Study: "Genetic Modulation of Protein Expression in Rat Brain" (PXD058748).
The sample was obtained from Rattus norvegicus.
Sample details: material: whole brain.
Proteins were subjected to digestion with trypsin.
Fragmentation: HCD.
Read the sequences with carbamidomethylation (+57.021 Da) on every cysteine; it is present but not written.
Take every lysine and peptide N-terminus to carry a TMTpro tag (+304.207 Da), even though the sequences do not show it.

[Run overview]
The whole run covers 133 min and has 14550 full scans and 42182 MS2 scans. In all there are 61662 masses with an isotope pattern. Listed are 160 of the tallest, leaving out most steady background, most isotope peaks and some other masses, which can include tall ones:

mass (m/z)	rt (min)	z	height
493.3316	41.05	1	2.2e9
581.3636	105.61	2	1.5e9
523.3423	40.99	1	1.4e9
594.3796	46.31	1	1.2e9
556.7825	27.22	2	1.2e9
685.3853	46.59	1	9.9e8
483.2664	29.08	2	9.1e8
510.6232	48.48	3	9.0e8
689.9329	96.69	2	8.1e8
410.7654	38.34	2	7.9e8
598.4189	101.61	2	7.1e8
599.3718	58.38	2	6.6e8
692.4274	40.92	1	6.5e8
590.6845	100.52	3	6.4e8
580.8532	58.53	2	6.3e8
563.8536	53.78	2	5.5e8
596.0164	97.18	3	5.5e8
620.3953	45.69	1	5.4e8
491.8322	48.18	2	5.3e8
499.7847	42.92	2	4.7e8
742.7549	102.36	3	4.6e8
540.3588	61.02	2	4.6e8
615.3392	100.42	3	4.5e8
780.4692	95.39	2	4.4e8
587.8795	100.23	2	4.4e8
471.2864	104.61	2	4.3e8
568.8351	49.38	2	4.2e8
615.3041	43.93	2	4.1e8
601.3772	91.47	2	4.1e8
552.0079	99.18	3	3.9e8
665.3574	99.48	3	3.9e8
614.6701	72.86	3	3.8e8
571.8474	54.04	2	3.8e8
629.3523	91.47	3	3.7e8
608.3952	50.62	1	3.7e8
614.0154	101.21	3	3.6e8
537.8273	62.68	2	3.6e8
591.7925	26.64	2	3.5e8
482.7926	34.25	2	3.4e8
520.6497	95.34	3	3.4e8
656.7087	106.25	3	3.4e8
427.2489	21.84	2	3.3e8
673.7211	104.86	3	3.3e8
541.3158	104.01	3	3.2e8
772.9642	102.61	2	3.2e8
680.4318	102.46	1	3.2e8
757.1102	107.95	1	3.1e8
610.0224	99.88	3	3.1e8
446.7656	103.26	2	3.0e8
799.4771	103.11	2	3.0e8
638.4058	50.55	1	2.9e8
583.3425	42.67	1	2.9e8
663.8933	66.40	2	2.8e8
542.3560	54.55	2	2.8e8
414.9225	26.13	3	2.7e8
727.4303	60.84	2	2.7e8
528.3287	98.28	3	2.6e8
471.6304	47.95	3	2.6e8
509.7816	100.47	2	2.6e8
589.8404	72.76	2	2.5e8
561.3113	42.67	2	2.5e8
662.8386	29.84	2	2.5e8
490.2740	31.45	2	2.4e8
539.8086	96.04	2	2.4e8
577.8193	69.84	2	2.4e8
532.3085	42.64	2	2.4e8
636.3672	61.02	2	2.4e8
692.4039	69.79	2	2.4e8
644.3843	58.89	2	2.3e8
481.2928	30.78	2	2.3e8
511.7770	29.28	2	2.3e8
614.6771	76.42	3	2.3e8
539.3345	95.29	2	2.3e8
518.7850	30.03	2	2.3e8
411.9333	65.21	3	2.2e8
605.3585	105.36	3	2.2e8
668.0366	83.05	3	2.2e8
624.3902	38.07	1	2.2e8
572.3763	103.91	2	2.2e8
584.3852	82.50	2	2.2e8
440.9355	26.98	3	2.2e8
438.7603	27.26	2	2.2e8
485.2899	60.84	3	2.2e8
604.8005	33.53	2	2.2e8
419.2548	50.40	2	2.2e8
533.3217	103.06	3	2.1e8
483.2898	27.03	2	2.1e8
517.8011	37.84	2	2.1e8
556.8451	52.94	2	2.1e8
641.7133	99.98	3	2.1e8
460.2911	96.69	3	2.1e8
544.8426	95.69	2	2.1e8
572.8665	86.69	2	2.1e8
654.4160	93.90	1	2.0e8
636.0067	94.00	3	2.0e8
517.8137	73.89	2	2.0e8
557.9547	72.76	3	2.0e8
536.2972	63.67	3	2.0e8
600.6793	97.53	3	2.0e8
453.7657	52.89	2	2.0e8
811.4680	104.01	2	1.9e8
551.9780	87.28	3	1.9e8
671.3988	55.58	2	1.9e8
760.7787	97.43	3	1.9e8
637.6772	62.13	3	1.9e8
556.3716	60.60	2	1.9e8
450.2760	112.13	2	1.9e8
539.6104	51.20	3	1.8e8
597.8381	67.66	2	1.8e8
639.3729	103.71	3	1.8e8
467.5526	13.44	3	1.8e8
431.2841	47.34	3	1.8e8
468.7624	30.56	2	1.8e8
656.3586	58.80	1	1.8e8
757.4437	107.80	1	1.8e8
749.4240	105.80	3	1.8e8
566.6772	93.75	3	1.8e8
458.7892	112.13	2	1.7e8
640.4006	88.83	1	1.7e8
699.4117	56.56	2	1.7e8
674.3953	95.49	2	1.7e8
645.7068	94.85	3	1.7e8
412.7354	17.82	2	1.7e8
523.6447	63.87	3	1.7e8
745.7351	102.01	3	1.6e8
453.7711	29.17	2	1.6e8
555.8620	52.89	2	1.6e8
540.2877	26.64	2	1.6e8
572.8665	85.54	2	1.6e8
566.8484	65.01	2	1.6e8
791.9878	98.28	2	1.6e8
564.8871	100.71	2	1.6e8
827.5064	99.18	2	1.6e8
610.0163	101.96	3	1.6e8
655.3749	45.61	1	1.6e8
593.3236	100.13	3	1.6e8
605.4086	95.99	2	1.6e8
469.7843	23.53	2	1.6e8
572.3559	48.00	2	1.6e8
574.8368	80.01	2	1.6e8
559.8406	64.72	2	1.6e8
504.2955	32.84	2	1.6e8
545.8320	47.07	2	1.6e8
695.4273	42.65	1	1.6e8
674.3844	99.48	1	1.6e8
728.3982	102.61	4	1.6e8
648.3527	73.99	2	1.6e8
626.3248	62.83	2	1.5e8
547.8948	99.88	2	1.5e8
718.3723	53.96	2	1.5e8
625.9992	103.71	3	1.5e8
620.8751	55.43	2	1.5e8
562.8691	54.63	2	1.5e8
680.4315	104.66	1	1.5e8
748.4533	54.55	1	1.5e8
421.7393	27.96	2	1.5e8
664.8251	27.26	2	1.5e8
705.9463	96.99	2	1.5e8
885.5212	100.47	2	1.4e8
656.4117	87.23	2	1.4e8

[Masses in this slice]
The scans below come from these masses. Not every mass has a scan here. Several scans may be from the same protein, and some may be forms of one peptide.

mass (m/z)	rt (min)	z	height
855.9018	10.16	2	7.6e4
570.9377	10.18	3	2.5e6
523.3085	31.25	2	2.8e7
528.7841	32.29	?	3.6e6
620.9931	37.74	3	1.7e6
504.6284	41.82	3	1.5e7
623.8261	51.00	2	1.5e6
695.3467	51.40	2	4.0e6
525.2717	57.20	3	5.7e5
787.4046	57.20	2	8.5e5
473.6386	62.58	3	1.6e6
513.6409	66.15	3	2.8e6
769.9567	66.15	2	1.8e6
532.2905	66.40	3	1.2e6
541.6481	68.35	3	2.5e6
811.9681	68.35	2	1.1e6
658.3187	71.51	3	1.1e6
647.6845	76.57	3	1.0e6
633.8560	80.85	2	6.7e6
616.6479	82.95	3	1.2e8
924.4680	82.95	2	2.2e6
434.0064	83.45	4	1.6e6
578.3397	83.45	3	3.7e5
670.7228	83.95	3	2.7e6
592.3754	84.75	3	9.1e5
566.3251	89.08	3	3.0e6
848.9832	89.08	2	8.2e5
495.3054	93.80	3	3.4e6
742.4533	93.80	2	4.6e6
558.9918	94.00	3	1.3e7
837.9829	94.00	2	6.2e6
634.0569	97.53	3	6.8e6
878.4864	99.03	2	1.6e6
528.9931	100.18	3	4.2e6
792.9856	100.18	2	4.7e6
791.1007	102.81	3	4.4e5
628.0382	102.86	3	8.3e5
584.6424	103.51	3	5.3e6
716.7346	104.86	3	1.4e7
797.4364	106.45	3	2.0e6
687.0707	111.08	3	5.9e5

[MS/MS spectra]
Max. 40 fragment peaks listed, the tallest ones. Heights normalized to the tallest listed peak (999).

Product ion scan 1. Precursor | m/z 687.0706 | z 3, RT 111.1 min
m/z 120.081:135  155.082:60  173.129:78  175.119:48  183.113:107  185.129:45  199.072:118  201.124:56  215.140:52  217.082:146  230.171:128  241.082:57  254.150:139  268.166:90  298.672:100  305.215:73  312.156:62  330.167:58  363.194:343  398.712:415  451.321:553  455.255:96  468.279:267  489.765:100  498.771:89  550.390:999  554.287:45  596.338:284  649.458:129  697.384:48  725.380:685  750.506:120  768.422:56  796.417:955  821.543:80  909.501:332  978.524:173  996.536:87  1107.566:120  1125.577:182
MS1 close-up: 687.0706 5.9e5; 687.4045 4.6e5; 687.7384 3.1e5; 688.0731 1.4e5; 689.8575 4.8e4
Ion assignments: 451.32 [y1], 550.39 [y2], 649.46 [y3], 750.51 [y4], 821.54 [y5], 468.28 [b1], 596.34 [b2], 725.38 [b3], 796.42 [b4], 909.50 [b5], 996.54 [b6], 1125.58 [b7], 978.52 [b6-H2O], 1107.57 [b7-H2O], 697.38 [a3], 768.42 [a4], 173.13 [int LS-CO], 183.11 [int LS-H2O], 185.13 [int AL], 199.07 [int SE-H2O], 201.12 [int LS], 217.08 [int SE], 312.16 [int LSE-H2O], 330.17 [int LSE], 305.22 [intact tag]
Candidate peptides:
- YQEALSELATVVK, probability 0.99
Source protein: Protein C1orf43 homolog (Q5XII8)

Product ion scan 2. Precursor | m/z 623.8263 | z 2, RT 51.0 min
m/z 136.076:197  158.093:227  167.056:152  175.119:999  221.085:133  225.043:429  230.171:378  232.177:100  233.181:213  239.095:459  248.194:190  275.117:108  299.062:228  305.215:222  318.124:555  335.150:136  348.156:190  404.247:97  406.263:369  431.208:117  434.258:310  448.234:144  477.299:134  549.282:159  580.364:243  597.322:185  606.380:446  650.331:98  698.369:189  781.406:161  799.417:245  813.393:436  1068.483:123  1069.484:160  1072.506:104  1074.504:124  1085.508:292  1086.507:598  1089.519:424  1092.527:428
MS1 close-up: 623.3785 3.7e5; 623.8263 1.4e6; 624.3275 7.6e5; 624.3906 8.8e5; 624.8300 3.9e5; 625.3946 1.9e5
Ion assignments: 175.12 [y1], 335.15 [y2], 448.23 [y3], 549.28 [y4], 650.33 [y5], 813.39 [y6], 434.26 [b1], 597.32 [b2], 698.37 [b3], 799.42 [b4], 158.09 [y1-NH3], 318.12 [y2-NH3], 431.21 [y3-NH3], 781.41 [b4-H2O], 406.26 [a1], 136.08 [imm. Y], 305.22 [intact tag]
Candidate peptides:
- EYTTICR, probability 0.95
Source protein: Interferon-inducible double-stranded RNA-dependent protein kinase activator A (Prkra, Q4V8C7)

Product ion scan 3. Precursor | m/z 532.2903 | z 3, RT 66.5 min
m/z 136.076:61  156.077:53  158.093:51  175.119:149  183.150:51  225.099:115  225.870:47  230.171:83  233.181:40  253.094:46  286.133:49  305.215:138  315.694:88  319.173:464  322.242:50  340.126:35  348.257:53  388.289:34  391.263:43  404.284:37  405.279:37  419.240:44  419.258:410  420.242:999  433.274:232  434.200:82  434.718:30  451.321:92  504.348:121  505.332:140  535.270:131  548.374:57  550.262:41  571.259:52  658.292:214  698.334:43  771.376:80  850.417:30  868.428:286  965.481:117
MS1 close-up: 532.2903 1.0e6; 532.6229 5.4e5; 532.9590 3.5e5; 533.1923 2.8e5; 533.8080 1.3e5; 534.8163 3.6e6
Ion assignments: 175.12 [y1], 319.17 [y3], 434.20 [y4], 571.26 [y5], 286.13 [y5++], 658.29 [y6], 771.38 [y7], 868.43 [y8], 434.72 [y8++], 965.48 [y9], 420.24 [b1], 158.09 [y1-NH3], 850.42 [y8-H2O], 505.33 [a2], 225.10 [int SH], 253.09 [int HD], 340.13 [int SHD], 550.26 [int PISHD], 305.22 [intact tag]
Candidate peptides:
- DLPPPISHDGSR, probability 0.99
Source protein: Synaptotagmin-17 (Syt17, Q62807)

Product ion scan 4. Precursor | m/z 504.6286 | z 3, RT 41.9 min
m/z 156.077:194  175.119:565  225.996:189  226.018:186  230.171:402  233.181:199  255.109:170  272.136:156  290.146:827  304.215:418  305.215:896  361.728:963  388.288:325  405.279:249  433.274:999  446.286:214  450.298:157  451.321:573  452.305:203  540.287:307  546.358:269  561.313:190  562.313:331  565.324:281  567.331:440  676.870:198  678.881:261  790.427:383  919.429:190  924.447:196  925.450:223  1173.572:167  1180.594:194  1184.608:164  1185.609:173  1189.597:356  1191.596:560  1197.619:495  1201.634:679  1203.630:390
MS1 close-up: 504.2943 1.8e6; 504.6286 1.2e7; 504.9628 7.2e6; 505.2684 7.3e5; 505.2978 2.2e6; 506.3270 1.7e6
Ion assignments: 451.32 [y1], 304.22 [y2++], 361.73 [y3++], 433.27 [b1], 546.36 [b2], 790.43 [b4], 405.28 [a1], 305.22 [intact tag]
Candidate peptides:
- QIEDDRK, probability 0.98
Source protein: Noelin-3 (Olfm3, P63057)

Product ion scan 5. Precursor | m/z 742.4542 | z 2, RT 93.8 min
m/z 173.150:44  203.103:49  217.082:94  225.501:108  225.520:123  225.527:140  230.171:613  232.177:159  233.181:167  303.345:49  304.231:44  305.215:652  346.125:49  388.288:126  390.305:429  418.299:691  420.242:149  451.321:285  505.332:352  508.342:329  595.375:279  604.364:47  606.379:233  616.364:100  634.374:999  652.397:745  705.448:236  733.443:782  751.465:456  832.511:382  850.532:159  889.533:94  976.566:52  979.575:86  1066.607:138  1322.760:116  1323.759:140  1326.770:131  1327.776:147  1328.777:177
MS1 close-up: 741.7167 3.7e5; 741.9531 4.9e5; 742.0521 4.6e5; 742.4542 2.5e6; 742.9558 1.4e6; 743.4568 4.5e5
Ion assignments: 451.32 [y1], 508.34 [y2], 595.38 [y3], 652.40 [y4], 751.47 [y5], 850.53 [y6], 979.58 [y7], 1066.61 [y8], 418.30 [b1], 505.33 [b2], 634.37 [b3], 733.44 [b4], 832.51 [b5], 889.53 [b6], 976.57 [b7], 616.36 [b3-H2O], 390.31 [a1], 606.38 [a3], 705.45 [a4], 217.08 [int SE], 305.22 [intact tag]
Candidate peptides:
- LSEVVGSGK, probability 0.99
Source protein: Dihydrolipoamide acetyltransferase component of pyruvate dehydrogenase complex (Dbt, F7EMY8)

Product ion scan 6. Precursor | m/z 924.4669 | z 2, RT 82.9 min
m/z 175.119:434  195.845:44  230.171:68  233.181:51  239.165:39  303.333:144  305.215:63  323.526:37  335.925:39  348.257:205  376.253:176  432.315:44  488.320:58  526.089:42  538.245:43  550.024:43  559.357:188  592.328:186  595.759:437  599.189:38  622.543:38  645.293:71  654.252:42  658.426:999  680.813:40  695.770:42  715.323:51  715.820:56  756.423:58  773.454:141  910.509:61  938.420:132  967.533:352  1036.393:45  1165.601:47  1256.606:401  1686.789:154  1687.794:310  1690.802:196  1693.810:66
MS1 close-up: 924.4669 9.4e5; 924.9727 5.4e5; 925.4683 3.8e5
Ion assignments: 175.12 [y1], 488.32 [y4], 559.36 [y5], 658.43 [y6], 773.45 [y7], 910.51 [y8], 967.53 [y9], 1256.61 [y11], 376.25 [b1], 592.33 [b3], 938.42 [b6], 538.25 [b7++], 595.76 [b8++], 645.29 [b9++], 680.81 [b10++], 756.42 [y7-NH3], 715.32 [b11-H2O++], 348.26 [a1], 305.22 [intact tag], 715.82 [b11-H2O++ iso1]
Candidate peptides:
- ATDCEGHDVASLLR, probability 0.99
Source protein: Hexokinase-1 (Hk1, P05708)

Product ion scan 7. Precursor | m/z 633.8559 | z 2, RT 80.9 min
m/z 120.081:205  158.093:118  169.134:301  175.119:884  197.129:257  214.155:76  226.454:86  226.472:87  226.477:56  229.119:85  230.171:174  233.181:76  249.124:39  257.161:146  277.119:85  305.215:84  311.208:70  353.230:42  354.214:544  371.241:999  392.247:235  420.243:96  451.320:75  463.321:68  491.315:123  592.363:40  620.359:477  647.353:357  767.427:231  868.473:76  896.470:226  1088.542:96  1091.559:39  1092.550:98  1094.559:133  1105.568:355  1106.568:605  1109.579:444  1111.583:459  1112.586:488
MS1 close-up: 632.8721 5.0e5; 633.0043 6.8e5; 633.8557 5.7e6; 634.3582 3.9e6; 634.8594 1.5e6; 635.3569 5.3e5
Ion assignments: 175.12 [y1], 371.24 [y3], 647.35 [y5], 392.25 [b1], 491.32 [b2], 620.36 [b3], 767.43 [b4], 896.47 [b5], 158.09 [y1-NH3], 257.16 [y2-NH3], 353.23 [y3-H2O], 354.21 [y3-NH3], 463.32 [a2], 592.36 [a3], 868.47 [a5], 169.13 [int PV-CO], 197.13 [int PV], 229.12 [int VE], 249.12 [int EF-CO], 277.12 [int EF], 120.08 [imm. F], 305.22 [intact tag]
Candidate peptides:
- SVEFEPVR, probability 0.99
Source protein: Probable proton-coupled zinc antiporter SLC30A3 (Slc30a3, Q6QIX3)

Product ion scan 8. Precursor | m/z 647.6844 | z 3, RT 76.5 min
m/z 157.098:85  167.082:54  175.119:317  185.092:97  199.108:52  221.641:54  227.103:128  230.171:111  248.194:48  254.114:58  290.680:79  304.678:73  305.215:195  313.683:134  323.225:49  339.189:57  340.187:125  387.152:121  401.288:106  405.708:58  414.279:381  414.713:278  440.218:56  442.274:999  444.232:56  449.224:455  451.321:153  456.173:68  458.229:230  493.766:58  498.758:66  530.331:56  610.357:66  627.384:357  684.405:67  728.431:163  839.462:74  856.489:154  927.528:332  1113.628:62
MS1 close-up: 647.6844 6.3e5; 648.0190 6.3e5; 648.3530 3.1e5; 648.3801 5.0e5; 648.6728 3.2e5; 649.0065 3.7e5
Ion assignments: 175.12 [y1], 401.29 [y3], 530.33 [y4], 627.38 [y5], 728.43 [y6], 856.49 [y7], 927.53 [y8], 1113.63 [y10], 442.27 [b1], 221.64 [b1++], 313.68 [b3++], 414.71 [b5++], 458.23 [b6++], 610.36 [y5-NH3], 839.46 [y7-NH3], 304.68 [b3-H2O++], 405.71 [b5-H2O++], 449.22 [b6-H2O++], 498.76 [b7-H2O++], 414.28 [a1], 157.10 [int PS-CO], 167.08 [int PS-H2O], 185.09 [int PS], 199.11 [int TP], 227.10 [int PE], 340.19 [int PEL], 387.15 [int PSSD], 305.22 [intact tag]
Candidate peptides:
- HPSSDSVAQTPELLR, probability 0.99
Source protein: MAP kinase-activating death domain protein (Madd, O08873)

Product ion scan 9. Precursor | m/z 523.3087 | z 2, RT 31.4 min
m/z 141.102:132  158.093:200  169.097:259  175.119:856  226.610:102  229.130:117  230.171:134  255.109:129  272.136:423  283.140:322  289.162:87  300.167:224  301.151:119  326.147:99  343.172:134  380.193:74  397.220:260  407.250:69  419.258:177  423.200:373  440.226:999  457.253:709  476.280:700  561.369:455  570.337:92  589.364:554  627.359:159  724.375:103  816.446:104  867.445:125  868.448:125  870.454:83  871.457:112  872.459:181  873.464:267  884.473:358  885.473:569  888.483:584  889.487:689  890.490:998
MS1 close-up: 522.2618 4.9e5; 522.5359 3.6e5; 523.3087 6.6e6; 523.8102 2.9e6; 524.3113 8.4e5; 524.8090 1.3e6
Ion assignments: 175.12 [y1], 289.16 [y2], 457.25 [y4], 229.13 [y4++], 570.34 [y5], 627.36 [y6], 419.26 [b1], 476.28 [b2], 589.36 [b3], 158.09 [y1-NH3], 272.14 [y2-NH3], 343.17 [y3-NH3], 440.23 [y4-NH3], 561.37 [a3], 141.10 [int PA-CO], 169.10 [int PA], 283.14 [int PAN]
Candidate peptides:
- NGIPANR, probability 0.98
Source protein: Acyl-protein thioesterase 2 (Lypla2, Q9QYL8)

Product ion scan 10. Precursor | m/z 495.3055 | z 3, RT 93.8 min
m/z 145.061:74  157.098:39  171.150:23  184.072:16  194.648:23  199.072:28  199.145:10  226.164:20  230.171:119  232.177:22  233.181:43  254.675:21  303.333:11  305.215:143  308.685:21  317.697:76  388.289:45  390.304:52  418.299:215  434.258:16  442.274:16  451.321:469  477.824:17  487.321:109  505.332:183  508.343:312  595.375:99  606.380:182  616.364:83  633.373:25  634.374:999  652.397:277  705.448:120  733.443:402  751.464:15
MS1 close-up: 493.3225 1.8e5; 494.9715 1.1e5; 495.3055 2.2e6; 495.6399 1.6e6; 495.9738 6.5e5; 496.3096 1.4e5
The same neutral mass as scan 5, at another charge and at about the same time. The peaks in common include scan 5's b2, b3, b4, y1, y2, y3, y4 and y5.
Ion assignments: 451.32 [y1], 226.16 [y1++], 508.34 [y2], 254.68 [y2++], 595.38 [y3], 652.40 [y4], 751.46 [y5], 418.30 [b1], 505.33 [b2], 634.37 [b3], 733.44 [b4], 317.70 [y4-H2O++], 487.32 [b2-H2O], 616.36 [b3-H2O], 390.30 [a1], 606.38 [a3], 705.45 [a4], 145.06 [int GS], 157.10 [int VG], 171.15 [int VV-CO], 199.15 [int VV], 305.22 [intact tag]
Candidate peptides:
- LSEVVGSGK, probability 0.99
Source protein: Dihydrolipoamide acetyltransferase component of pyruvate dehydrogenase complex (Dbt, F7EMY8)

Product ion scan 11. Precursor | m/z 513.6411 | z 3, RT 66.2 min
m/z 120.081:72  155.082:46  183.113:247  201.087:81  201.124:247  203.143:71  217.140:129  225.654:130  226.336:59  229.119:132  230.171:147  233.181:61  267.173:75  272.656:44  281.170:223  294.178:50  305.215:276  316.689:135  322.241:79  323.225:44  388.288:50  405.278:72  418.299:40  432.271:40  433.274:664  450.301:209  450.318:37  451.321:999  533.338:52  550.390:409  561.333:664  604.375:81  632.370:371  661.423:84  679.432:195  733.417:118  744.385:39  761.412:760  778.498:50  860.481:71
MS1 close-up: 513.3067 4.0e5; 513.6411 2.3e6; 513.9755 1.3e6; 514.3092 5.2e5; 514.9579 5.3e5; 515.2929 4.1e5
Ion assignments: 451.32 [y1], 550.39 [y2], 679.43 [y3], 778.50 [y4], 433.27 [b1], 561.33 [b2], 632.37 [b3], 761.41 [b4], 860.48 [b5], 661.42 [y3-H2O], 744.39 [b4-NH3], 405.28 [a1], 533.34 [a2], 604.38 [a3], 733.42 [a4], 201.09 [int AE], 201.12 [int EV-CO], 229.12 [int EV], 305.22 [intact tag]
Candidate peptides:
- QQAEVEVK, probability 0.99
Source protein: Vacuolar protein sorting 13 homolog A (Vps13a, A0A8I6A4A2)

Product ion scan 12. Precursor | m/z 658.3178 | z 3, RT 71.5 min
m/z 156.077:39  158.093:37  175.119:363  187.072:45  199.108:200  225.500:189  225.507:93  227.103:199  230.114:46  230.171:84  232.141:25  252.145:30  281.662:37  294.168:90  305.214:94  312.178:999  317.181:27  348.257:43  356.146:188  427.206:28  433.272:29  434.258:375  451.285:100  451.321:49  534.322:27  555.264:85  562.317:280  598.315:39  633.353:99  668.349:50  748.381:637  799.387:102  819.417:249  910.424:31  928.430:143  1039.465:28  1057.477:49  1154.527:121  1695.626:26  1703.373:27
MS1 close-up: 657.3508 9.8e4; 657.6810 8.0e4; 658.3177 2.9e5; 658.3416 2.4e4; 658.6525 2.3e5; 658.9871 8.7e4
Ion assignments: 175.12 [y1], 312.18 [y2], 427.21 [y3], 555.26 [y4], 668.35 [y5], 799.39 [y6], 928.43 [y7], 1057.48 [y8], 1154.53 [y9], 434.26 [b1], 562.32 [b2], 633.35 [b3], 748.38 [b4], 819.42 [b5], 158.09 [y1-NH3], 294.17 [y2-H2O], 910.42 [y7-H2O], 1039.47 [y8-H2O], 534.32 [a2], 187.07 [int AD], 199.11 [int PE-CO], 227.10 [int PE], 356.15 [int PEE], 305.21 [intact tag]
Candidate peptides:
- EQADAPEEMLQDHR, probability 0.99
Source protein: Receptor-type tyrosine-protein phosphatase N2 (Ptprn2, Q63475)

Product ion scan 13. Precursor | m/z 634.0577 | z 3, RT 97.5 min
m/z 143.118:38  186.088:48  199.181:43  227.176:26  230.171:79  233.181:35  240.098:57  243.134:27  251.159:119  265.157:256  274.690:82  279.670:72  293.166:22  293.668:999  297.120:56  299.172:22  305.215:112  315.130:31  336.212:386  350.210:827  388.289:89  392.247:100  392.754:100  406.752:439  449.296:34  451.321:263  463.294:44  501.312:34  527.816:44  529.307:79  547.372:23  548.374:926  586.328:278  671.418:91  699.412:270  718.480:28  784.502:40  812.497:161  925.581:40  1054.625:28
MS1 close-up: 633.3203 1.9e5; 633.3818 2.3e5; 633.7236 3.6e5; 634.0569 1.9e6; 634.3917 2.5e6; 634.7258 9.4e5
Ion assignments: 451.32 [y1], 548.37 [y2], 274.69 [y2++], 718.48 [y4], 392.25 [b1], 529.31 [b2], 265.16 [b2++], 586.33 [b3], 293.67 [b3++], 699.41 [b4], 350.21 [b4++], 812.50 [b5], 406.75 [b5++], 925.58 [b6], 463.29 [b6++], 1054.63 [b7], 527.82 [b7++], 501.31 [a2], 671.42 [a4], 784.50 [a5], 186.09 [int QG], 199.18 [int LL-CO], 227.18 [int LL], 243.13 [int IE], 297.12 [int EQG-H2O], 299.17 [int QGI], 315.13 [int EQG], 305.22 [intact tag]
Candidate peptides:
- SHGLLIEQGIPK, probability 0.99
Source protein: 5'-nucleotidase (Nt5c3a, A6K120)

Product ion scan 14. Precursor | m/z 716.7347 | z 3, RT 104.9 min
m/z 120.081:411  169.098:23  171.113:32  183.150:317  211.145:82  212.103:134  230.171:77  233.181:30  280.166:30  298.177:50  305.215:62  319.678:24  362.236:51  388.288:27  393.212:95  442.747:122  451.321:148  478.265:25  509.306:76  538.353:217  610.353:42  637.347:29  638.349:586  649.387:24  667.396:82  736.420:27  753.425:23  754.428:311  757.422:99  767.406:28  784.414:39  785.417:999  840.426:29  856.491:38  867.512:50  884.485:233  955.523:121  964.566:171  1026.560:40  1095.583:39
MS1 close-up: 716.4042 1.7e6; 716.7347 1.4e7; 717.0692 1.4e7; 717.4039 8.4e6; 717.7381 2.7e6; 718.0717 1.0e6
Ion assignments: 451.32 [y1], 538.35 [y2], 667.40 [y3], 754.43 [y4], 867.51 [y5], 964.57 [y6], 362.24 [b1], 509.31 [b2], 638.35 [b3], 785.42 [b4], 884.49 [b5], 955.52 [b6], 1026.56 [b7], 649.39 [y3-H2O], 736.42 [y4-H2O], 767.41 [b4-H2O], 1095.58 [b8-H2O], 610.35 [a3], 757.42 [a4], 856.49 [a5], 169.10 [int AP], 171.11 [int VA], 183.15 [int PI-CO], 211.15 [int PI], 280.17 [int PIS-H2O], 298.18 [int PIS], 120.08 [imm. F], 305.22 [intact tag]
Candidate peptides:
- GFEFVAASAPISESK, probability 0.99
Source protein: Protein SON (Son, F1MAQ7)

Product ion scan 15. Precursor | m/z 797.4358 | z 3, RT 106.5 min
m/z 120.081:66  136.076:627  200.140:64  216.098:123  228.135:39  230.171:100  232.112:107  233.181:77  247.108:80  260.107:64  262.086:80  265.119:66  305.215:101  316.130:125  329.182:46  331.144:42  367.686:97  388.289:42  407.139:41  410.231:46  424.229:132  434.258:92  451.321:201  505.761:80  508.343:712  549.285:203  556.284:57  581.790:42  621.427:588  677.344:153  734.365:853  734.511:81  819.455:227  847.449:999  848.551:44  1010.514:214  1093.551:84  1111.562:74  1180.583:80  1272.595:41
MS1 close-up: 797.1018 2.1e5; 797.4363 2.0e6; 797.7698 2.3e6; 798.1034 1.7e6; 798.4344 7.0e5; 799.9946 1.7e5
Ion assignments: 451.32 [y1], 508.34 [y2], 621.43 [y3], 734.51 [y4], 848.55 [y5], 434.26 [b1], 549.29 [b2], 677.34 [b3], 734.37 [b4], 847.45 [b5], 1010.51 [b6], 1111.56 [b7], 1093.55 [b7-H2O], 819.46 [a5], 200.14 [int NI-CO], 216.10 [int TN], 228.14 [int NI], 232.11 [int CV-CO], 247.11 [int YT-H2O], 260.11 [int CV], 262.09 [int TC], 265.12 [int YT], 329.18 [int TNI], 331.14 [int CVA], 136.08 [imm. Y], 305.22 [intact tag]
Candidate peptides:
- EDQGIYTCVATNILGK, probability 0.99
Source protein: Neurofascin (Nfasc, P97685)

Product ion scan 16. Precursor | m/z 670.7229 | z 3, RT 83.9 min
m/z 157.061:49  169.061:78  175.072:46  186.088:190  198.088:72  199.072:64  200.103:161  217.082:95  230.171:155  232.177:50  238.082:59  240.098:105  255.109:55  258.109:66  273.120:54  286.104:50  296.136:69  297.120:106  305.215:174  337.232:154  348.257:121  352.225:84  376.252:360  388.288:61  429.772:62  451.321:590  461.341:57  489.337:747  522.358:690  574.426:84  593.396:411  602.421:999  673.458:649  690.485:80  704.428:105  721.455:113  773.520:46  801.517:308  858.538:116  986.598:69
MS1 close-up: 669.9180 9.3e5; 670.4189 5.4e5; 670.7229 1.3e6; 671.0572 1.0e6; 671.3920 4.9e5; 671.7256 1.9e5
Ion assignments: 451.32 [y1], 522.36 [y2], 593.40 [y3], 721.46 [y4], 376.25 [b1], 489.34 [b2], 602.42 [b3], 673.46 [b4], 801.52 [b5], 858.54 [b6], 986.60 [b7], 704.43 [y4-NH3], 348.26 [a1], 461.34 [a2], 574.43 [a3], 773.52 [a5], 157.06 [int SS-H2O], 175.07 [int SS], 186.09 [int QG], 199.07 [int SE-H2O], 200.10 [int AQ], 217.08 [int SE], 240.10 [int EQ-H2O], 255.11 [int GQS-H2O], 258.11 [int EQ], 273.12 [int GQS], 305.22 [intact tag]
Candidate peptides:
- ALLAQGQSSEQAAK, probability 0.99
Source protein: Protein deacetylase HDAC6 (Hdac6, A0A8I6GM68)

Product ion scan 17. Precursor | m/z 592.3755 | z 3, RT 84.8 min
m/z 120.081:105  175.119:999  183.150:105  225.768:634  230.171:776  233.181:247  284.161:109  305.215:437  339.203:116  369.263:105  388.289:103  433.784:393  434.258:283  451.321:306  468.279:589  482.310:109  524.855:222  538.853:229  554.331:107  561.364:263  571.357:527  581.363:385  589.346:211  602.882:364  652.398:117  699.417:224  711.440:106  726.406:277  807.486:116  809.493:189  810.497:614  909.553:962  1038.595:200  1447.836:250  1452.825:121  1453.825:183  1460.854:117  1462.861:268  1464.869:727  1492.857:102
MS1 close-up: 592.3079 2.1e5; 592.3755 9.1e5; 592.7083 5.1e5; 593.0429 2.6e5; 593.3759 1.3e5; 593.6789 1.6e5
Ion assignments: 175.12 [y1], 571.36 [y5], 699.42 [y6], 909.55 [y8], 1038.60 [y9], 369.26 [b1++], 433.78 [b2++], 482.31 [b3++], 538.85 [b4++], 602.88 [b5++], 554.33 [y5-NH3], 284.16 [int PSV], 339.20 [int PIQ], 305.22 [intact tag]
Candidate peptides:
- KEPIQPSVLR, probability 0.99
Source protein: Synaptotagmin-17 (Syt17, Q62807)

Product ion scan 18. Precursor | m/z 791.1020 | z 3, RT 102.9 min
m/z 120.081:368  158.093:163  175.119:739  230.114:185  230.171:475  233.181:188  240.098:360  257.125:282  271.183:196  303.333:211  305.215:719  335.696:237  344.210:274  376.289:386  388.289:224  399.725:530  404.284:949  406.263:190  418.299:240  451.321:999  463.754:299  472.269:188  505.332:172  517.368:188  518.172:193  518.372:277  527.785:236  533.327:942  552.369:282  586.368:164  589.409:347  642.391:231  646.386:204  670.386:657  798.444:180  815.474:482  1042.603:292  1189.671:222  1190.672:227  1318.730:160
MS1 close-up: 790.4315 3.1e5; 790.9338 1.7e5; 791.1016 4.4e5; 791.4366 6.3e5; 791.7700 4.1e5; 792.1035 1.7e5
Ion assignments: 175.12 [y1], 586.37 [y5], 815.47 [y7], 1042.60 [y9], 1189.67 [y10], 404.28 [b1], 533.33 [b2], 670.39 [b3], 335.70 [b3++], 798.44 [b4], 399.73 [b4++], 463.75 [b5++], 527.79 [b6++], 158.09 [y1-NH3], 376.29 [a1], 505.33 [a2], 642.39 [a3], 230.11 [int TQ], 257.13 [int QQ], 120.08 [imm. F], 305.22 [intact tag], 1190.67 [y10 iso1]
Candidate peptides:
- VEHQQQQFNITQLLNAR, probability 0.99
Source protein: Lysosomal-trafficking regulator (Lyst, A0A8I6B436)

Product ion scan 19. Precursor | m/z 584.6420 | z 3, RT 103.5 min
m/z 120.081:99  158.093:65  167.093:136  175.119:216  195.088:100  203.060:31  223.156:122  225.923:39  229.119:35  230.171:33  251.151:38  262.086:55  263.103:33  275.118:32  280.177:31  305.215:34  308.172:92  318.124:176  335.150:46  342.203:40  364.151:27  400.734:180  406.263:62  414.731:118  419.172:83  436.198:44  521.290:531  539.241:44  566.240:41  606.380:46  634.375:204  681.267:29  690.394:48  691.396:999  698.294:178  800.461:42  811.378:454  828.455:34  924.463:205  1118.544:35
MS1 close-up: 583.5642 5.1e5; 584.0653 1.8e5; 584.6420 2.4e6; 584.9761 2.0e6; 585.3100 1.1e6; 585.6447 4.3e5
Ion assignments: 175.12 [y1], 335.15 [y2], 436.20 [y3], 698.29 [y5], 811.38 [y6], 924.46 [y7], 1118.54 [y9], 406.26 [b1], 521.29 [b2], 634.38 [b3], 691.40 [b4], 828.46 [b5], 414.73 [b5++], 158.09 [y1-NH3], 318.12 [y2-NH3], 419.17 [y3-NH3], 566.24 [y4-NH3], 681.27 [y5-NH3], 606.38 [a3], 800.46 [a5], 167.09 [int GH-CO], 195.09 [int GH], 223.16 [int HI-CO], 229.12 [int DL], 251.15 [int HI], 262.09 [int TC], 263.10 [int DF], 308.17 [int LGH], 342.20 [int ILD], 364.15 [int DFT], 120.08 [imm. F], 305.22 [intact tag]
Candidate peptides:
- TDLGHILDFTCR, probability 0.99
Source protein: Nischarin (Nisch, Q4G017)

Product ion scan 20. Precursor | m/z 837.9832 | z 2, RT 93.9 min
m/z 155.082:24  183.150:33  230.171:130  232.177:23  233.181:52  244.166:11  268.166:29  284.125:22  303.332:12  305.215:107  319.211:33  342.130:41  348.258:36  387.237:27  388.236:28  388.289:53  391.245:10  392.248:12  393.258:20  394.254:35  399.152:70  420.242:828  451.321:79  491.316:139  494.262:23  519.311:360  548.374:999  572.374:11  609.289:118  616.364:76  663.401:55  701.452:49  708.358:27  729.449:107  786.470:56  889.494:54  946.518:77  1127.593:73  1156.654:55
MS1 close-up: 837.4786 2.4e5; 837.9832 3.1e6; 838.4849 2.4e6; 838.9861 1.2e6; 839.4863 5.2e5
Ion assignments: 451.32 [y1], 548.37 [y2], 663.40 [y3], 889.49 [y5], 946.52 [y6], 1156.65 [y8], 420.24 [b1], 519.31 [b2], 616.36 [b3], 729.45 [b4], 786.47 [b5], 1127.59 [b8], 392.25 [a1], 491.32 [a2], 701.45 [a4], 155.08 [int GP], 268.17 [int PLG], 284.13 [int GPE], 342.13 [int PED], 399.15 [int GPED], 494.26 [int PLGPE], 609.29 [int PLGPED], 305.22 [intact tag]
Candidate peptides:
- DVPLGPEDPK, probability 0.99
Source protein: Neurofascin (Nfasc, P97685)

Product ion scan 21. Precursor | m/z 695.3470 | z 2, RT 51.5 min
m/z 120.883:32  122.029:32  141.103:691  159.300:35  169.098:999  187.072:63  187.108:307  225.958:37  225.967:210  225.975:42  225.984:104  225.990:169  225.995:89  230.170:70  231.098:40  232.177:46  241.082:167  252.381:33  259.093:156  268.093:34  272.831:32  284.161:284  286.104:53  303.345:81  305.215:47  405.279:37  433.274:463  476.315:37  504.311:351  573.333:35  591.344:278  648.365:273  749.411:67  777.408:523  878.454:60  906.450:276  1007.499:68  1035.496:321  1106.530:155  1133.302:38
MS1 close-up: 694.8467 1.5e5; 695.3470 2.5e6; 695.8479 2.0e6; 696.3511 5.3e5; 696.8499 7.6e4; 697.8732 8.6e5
Ion assignments: 187.11 [y2], 284.16 [y3], 433.27 [b1], 504.31 [b2], 591.34 [b3], 648.37 [b4], 777.41 [b5], 906.45 [b6], 1035.50 [b7], 1106.53 [b8], 169.10 [y2-H2O], 573.33 [b3-H2O], 405.28 [a1], 476.32 [a2], 749.41 [a5], 878.45 [a6], 1007.50 [a7], 187.07 [int GE], 231.10 [int EE-CO], 241.08 [int EE-H2O], 259.09 [int EE], 305.22 [intact tag]
Candidate peptides:
- QASGEEEAPAP, probability 0.99
Source protein: Mitochondrial inner membrane m-AAA protease component paraplegin (Spg7, Q7TT47)

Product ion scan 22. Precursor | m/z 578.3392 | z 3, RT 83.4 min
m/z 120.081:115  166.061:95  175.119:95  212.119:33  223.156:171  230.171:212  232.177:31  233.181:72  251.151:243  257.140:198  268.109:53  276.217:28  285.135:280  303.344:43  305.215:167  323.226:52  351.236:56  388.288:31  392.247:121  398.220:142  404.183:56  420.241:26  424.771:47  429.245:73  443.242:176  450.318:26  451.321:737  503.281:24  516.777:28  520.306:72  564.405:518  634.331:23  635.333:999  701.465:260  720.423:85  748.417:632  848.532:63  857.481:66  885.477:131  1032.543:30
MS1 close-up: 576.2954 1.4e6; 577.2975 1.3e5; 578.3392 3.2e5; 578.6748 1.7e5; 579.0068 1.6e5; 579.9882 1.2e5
Ion assignments: 451.32 [y1], 564.41 [y2], 701.47 [y3], 351.24 [y3++], 848.53 [y4], 424.77 [y4++], 392.25 [b1], 520.31 [b2], 635.33 [b3], 748.42 [b4], 885.48 [b5], 443.24 [b5++], 1032.54 [b6], 516.78 [b6++], 503.28 [b2-NH3], 720.42 [a4], 857.48 [a5], 223.16 [int LH-CO], 251.15 [int LH], 257.14 [int HF-CO], 285.14 [int HF], 398.22 [int LHF], 120.08 [imm. F], 305.22 [intact tag]
Candidate peptides:
- SQDLHFHLK, probability 0.99
Source protein: Solute carrier family 15 member 2 (Slc15a2, Q63424)

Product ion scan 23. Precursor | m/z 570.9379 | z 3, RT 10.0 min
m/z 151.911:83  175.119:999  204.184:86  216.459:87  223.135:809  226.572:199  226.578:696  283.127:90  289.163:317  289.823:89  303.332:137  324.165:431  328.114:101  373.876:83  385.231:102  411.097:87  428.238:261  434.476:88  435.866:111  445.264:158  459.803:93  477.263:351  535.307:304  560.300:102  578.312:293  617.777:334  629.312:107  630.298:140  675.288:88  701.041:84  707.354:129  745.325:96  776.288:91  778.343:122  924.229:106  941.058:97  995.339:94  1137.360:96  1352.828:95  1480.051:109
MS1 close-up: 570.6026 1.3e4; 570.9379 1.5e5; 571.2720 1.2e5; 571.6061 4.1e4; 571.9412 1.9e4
Ion assignments: 175.12 [y1], 445.26 [y3], 223.14 [y3++], 324.17 [y5++], 617.78 [y10++], 675.29 [y11++], 477.26 [b2], 578.31 [b3], 707.35 [b4], 428.24 [y3-NH3], 629.31 [y5-H2O], 630.30 [y5-NH3], 745.33 [y6-NH3]
Candidate peptides:
- GDTEQNDSDNRR, probability 0.99
Source protein: G3BP stress granule assembly factor 2 (G3bp2, A0ABK0L449)

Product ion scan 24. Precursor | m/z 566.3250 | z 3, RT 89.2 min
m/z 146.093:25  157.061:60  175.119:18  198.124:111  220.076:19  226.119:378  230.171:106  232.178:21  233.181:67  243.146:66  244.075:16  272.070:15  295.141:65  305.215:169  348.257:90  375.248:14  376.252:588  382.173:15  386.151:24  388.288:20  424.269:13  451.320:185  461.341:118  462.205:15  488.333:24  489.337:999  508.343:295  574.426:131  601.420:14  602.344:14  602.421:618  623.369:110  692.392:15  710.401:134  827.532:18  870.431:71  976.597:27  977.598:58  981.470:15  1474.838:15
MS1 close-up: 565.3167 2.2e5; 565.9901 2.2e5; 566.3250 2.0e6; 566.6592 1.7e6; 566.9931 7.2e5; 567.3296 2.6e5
Ion assignments: 451.32 [y1], 508.34 [y2], 623.37 [y3], 710.40 [y4], 870.43 [y5], 376.25 [b1], 489.34 [b2], 602.42 [b3], 827.53 [b5], 692.39 [y4-H2O], 981.47 [y6-NH3], 348.26 [a1], 461.34 [a2], 574.43 [a3], 198.12 [int PQ-CO], 226.12 [int PQ], 386.15 [int PQC], 305.22 [intact tag]
Candidate peptides:
- ALIPQCSDGK, probability 0.99
Source protein: Endonuclease domain containing 1 (Endod1, D3ZIP8)

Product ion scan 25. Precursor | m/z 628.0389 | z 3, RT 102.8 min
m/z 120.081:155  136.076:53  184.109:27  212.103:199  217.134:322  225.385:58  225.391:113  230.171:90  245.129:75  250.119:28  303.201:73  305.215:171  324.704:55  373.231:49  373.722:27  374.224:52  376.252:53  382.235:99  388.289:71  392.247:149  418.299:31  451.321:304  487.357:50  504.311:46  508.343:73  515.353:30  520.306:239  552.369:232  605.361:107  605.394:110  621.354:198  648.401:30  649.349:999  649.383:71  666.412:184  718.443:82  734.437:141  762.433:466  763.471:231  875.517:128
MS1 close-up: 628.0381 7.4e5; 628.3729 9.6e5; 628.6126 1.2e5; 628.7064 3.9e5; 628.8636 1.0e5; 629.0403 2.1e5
Ion assignments: 451.32 [y1], 552.37 [y2], 666.41 [y3], 763.47 [y4], 382.24 [y4++], 392.25 [b1], 520.31 [b2], 649.35 [b3], 762.43 [b4], 875.52 [b5], 648.40 [y3-H2O], 649.38 [y3-NH3], 324.70 [y3-H2O++], 373.23 [y4-H2O++], 373.72 [y4-NH3++], 621.35 [a3], 734.44 [a4], 184.11 [int PN-CO], 212.10 [int PN], 217.13 [int PF-CO], 245.13 [int PF], 120.08 [imm. F], 305.22 [intact tag]
Candidate peptides:
- SQEIIPFPNTK, probability 0.99
Source protein: Tyrosyl-DNA phosphodiesterase 2 (LOC498749, A6KLF2)

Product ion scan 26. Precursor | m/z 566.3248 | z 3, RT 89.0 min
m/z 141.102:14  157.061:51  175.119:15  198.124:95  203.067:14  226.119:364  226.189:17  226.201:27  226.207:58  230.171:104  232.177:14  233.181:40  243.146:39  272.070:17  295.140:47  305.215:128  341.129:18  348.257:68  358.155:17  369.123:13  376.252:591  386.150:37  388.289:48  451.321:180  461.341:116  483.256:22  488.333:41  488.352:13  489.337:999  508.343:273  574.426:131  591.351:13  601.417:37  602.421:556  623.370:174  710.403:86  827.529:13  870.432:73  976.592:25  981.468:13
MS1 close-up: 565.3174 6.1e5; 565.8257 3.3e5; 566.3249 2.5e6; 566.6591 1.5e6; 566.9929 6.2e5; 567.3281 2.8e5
The same precursor as scan 24 and at about the same time. Shared peaks include scan 24's b2, b3, b5, y1, y2, y3, y4 and y5.
Ion assignments: 451.32 [y1], 508.34 [y2], 623.37 [y3], 710.40 [y4], 870.43 [y5], 376.25 [b1], 489.34 [b2], 602.42 [b3], 827.53 [b5], 981.47 [y6-NH3], 348.26 [a1], 461.34 [a2], 574.43 [a3], 198.12 [int PQ-CO], 203.07 [int SD], 226.12 [int PQ], 386.15 [int PQC], 305.22 [intact tag]
Candidate peptides:
- ALIPQCSDGK, probability 0.99
Source protein: Endonuclease domain containing 1 (Endod1, D3ZIP8)

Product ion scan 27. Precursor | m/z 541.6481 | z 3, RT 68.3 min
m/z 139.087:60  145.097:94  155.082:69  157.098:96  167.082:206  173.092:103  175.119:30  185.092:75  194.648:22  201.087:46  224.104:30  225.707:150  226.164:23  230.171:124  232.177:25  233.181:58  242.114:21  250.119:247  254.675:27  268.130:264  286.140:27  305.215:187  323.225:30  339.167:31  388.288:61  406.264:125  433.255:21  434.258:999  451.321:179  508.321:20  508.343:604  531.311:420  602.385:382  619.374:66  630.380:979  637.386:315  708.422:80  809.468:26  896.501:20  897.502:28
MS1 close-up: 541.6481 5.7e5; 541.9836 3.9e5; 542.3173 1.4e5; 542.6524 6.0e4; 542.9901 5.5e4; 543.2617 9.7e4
Ion assignments: 451.32 [y1], 226.16 [y1++], 508.34 [y2], 254.68 [y2++], 637.39 [y3], 708.42 [y4], 809.47 [y5], 896.50 [y6], 434.26 [b1], 531.31 [b2], 630.38 [b3], 619.37 [y3-H2O], 897.50 [b6-H2O], 406.26 [a1], 602.39 [a3], 145.10 [int TA-CO], 155.08 [int TA-H2O], 157.10 [int PS-CO], 167.08 [int PS-H2O], 173.09 [int TA], 185.09 [int PS], 201.09 [int AE], 268.13 [int PST-H2O], 286.14 [int PST], 305.22 [intact tag]
Candidate peptides:
- EPVPSTAEGK, probability 0.99
Source protein: Caveolae-associated protein 2 (Cavin2, Q66H98)

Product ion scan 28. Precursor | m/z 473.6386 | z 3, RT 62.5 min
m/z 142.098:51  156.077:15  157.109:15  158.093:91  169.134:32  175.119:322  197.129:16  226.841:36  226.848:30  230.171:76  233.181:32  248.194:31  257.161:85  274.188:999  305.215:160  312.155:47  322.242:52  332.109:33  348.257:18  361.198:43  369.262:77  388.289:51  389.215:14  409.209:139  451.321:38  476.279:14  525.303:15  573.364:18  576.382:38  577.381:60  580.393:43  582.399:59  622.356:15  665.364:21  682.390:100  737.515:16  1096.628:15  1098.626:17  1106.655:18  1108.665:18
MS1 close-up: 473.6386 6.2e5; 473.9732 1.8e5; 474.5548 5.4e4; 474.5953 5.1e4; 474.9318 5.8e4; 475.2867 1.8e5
Ion assignments: none made
Candidate peptides: no reliable match

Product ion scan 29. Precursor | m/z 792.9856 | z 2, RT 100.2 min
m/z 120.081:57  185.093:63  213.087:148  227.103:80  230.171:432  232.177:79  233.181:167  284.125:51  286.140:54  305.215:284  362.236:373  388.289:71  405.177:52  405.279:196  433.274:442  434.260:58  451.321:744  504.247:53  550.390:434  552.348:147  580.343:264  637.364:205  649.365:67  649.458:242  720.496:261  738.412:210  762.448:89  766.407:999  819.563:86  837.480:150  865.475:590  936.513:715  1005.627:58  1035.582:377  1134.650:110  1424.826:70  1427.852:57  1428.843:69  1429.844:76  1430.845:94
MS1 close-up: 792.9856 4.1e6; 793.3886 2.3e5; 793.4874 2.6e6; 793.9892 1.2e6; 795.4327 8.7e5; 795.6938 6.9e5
Ion assignments: 451.32 [y1], 550.39 [y2], 649.46 [y3], 720.50 [y4], 819.56 [y5], 1005.63 [y7], 362.24 [b1], 433.27 [b2], 580.34 [b3], 637.36 [b4], 766.41 [b5], 865.48 [b6], 936.51 [b7], 1035.58 [b8], 1134.65 [b9], 405.28 [a2], 552.35 [a3], 738.41 [a5], 837.48 [a6], 286.14 [int GEV], 405.18 [int AFGE], 120.08 [imm. F], 305.22 [intact tag]
Candidate peptides:
- GAFGEVAVVK, probability 0.99
Source protein: Serine/threonine-protein kinase MRCK beta (Cdc42bpb, Q7TT49) (or a close relative)

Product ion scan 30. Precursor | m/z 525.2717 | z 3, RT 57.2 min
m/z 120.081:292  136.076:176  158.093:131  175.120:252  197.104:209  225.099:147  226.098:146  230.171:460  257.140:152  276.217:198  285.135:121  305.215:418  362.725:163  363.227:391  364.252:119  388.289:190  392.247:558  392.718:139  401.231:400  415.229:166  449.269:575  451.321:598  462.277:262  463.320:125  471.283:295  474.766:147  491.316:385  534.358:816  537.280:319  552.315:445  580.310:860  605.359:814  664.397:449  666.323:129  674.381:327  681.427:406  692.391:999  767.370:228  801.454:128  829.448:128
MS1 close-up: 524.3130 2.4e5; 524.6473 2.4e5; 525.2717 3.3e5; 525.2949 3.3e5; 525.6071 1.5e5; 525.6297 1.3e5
Ion assignments: 175.12 [y1], 537.28 [y4], 666.32 [y5], 767.37 [y6], 392.25 [b1], 449.27 [b2], 580.31 [b3], 158.09 [y1-NH3], 364.25 [a1], 552.32 [a3], 136.08 [imm. Y], 305.22 [intact tag]
Candidate peptides:
- SGMVQTEAQYR, probability 0.99
Source protein: Tyrosine-protein phosphatase non-receptor type 11 (Ptpn11, P41499)

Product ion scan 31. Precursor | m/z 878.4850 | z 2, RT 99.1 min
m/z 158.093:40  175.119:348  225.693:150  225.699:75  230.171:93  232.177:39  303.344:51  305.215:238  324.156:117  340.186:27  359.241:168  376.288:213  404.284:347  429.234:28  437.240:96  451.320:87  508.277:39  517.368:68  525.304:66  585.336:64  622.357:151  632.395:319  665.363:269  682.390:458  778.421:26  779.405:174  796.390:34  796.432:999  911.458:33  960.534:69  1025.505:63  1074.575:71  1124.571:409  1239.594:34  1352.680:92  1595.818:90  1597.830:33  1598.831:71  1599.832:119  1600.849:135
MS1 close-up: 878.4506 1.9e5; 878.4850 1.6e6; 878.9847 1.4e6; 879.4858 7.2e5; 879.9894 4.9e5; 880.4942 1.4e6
Ion assignments: 175.12 [y1], 359.24 [y3], 585.34 [y5], 682.39 [y6], 796.43 [y7], 911.46 [y8], 1025.51 [y9], 1124.57 [y10], 1239.59 [y11], 1352.68 [y12], 404.28 [b1], 517.37 [b2], 632.40 [b3], 960.53 [b6], 1074.58 [b7], 158.09 [y1-NH3], 665.36 [y6-NH3], 778.42 [y7-H2O], 779.41 [y7-NH3], 376.29 [a1], 324.16 [int PPE], 340.19 [int PEL], 437.24 [int PPEL], 508.28 [int PPELA], 305.22 [intact tag]
Candidate peptides:
- VLDVNDNPPELAR, probability 0.99
Source protein: Cadherin 18 (Cdh18, F1M702)

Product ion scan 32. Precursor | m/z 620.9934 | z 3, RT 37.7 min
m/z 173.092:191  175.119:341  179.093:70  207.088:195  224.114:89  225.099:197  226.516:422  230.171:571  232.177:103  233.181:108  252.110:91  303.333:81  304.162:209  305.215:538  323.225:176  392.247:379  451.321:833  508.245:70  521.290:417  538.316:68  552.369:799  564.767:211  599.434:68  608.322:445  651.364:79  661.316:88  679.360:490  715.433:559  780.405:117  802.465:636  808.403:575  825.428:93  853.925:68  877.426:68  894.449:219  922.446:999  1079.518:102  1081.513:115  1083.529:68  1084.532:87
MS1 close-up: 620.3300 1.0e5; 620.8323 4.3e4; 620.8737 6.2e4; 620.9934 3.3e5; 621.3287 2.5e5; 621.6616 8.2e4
Ion assignments: 451.32 [y1], 552.37 [y2], 715.43 [y3], 802.47 [y4], 392.25 [b1], 521.29 [b2], 608.32 [b3], 679.36 [b4], 808.40 [b5], 922.45 [b6], 564.77 [b8-H2O++], 651.36 [a4], 780.41 [a5], 894.45 [a6], 207.09 [int HS-H2O], 224.11 [int NH-CO], 225.10 [int HS], 252.11 [int NH], 305.22 [intact tag]
Candidate peptides:
- SESAENHSYTK, probability 0.99
Source protein: Erbin (Erbin, A0A8I6AE43)

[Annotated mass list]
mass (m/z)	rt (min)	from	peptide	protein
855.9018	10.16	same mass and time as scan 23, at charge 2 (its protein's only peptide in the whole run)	GDTEQNDSDNRR	G3bp2 (rests on one peptide)
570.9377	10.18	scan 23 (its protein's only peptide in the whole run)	GDTEQNDSDNRR	G3bp2 (rests on one peptide)
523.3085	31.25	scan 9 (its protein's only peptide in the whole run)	NGIPANR	Lypla2 (rests on one peptide)
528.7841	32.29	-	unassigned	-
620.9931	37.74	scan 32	SESAENHSYTK	Erbin
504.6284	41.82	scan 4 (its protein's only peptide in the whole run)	QIEDDRK	Olfm3 (rests on one peptide)
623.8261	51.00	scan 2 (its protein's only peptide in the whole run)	EYTTICR	Prkra (rests on one peptide)
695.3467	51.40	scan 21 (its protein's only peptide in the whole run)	QASGEEEAPAP	Spg7 (rests on one peptide)
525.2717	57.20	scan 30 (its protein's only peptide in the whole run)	SGMVQTEAQYR	Ptpn11 (rests on one peptide)
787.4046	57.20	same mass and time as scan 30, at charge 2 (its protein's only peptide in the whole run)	SGMVQTEAQYR	Ptpn11 (rests on one peptide)
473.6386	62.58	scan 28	unassigned	-
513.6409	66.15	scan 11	QQAEVEVK	Vps13a
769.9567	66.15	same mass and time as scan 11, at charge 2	QQAEVEVK	Vps13a
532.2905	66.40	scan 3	DLPPPISHDGSR	Syt17
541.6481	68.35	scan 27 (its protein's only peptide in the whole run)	EPVPSTAEGK	Cavin2 (rests on one peptide)
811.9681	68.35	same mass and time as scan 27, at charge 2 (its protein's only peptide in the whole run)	EPVPSTAEGK	Cavin2 (rests on one peptide)
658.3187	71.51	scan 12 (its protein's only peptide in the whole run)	EQADAPEEMLQDHR	Ptprn2 (rests on one peptide)
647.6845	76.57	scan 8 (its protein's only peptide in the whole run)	HPSSDSVAQTPELLR	Madd (rests on one peptide)
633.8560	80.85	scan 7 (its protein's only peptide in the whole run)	SVEFEPVR	Slc30a3 (rests on one peptide)
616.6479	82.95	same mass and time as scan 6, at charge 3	ATDCEGHDVASLLR	Hk1
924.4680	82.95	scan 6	ATDCEGHDVASLLR	Hk1
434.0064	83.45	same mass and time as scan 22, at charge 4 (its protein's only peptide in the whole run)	SQDLHFHLK	Slc15a2 (rests on one peptide)
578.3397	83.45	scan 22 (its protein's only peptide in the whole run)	SQDLHFHLK	Slc15a2 (rests on one peptide)
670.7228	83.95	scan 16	ALLAQGQSSEQAAK	Hdac6
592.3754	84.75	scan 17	KEPIQPSVLR	Syt17
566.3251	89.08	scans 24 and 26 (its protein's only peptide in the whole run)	ALIPQCSDGK	Endod1 (rests on one peptide)
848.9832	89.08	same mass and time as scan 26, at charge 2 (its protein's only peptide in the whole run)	ALIPQCSDGK	Endod1 (rests on one peptide)
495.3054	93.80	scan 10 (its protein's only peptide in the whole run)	LSEVVGSGK	Dbt (rests on one peptide)
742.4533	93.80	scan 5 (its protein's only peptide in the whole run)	LSEVVGSGK	Dbt (rests on one peptide)
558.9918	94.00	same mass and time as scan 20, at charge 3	DVPLGPEDPK	Nfasc
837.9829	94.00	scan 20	DVPLGPEDPK	Nfasc
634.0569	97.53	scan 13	SHGLLIEQGIPK	Nt5c3a
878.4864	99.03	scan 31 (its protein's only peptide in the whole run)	VLDVNDNPPELAR	Cdh18 (rests on one peptide)
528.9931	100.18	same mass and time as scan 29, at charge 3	GAFGEVAVVK	Cdc42bpb (or a close relative)
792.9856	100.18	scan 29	GAFGEVAVVK	Cdc42bpb (or a close relative)
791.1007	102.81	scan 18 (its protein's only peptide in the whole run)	VEHQQQQFNITQLLNAR	Lyst (rests on one peptide)
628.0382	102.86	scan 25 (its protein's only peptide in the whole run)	SQEIIPFPNTK	Tyrosyl-DNA phosphodiesterase 2 (A6KLF2) (rests on one peptide)
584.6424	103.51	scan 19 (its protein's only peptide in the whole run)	TDLGHILDFTCR	Nisch (rests on one peptide)
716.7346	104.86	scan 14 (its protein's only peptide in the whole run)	GFEFVAASAPISESK	Son (rests on one peptide)
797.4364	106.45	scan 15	EDQGIYTCVATNILGK	Nfasc
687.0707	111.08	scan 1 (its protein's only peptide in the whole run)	YQEALSELATVVK	Protein C1orf43 homolog (Q5XII8) (rests on one peptide)

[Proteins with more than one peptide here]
- Scans 3 and 17: 2 peptides of Synaptotagmin-17 (Syt17, Q62807). These scans cover residues 136-145 and 210-221 of its 474 residues.
- Scans 15 and 20: 2 peptides of Neurofascin (Nfasc, P97685). These scans cover residues 494-509 and 1146-1155 of its 1240 residues.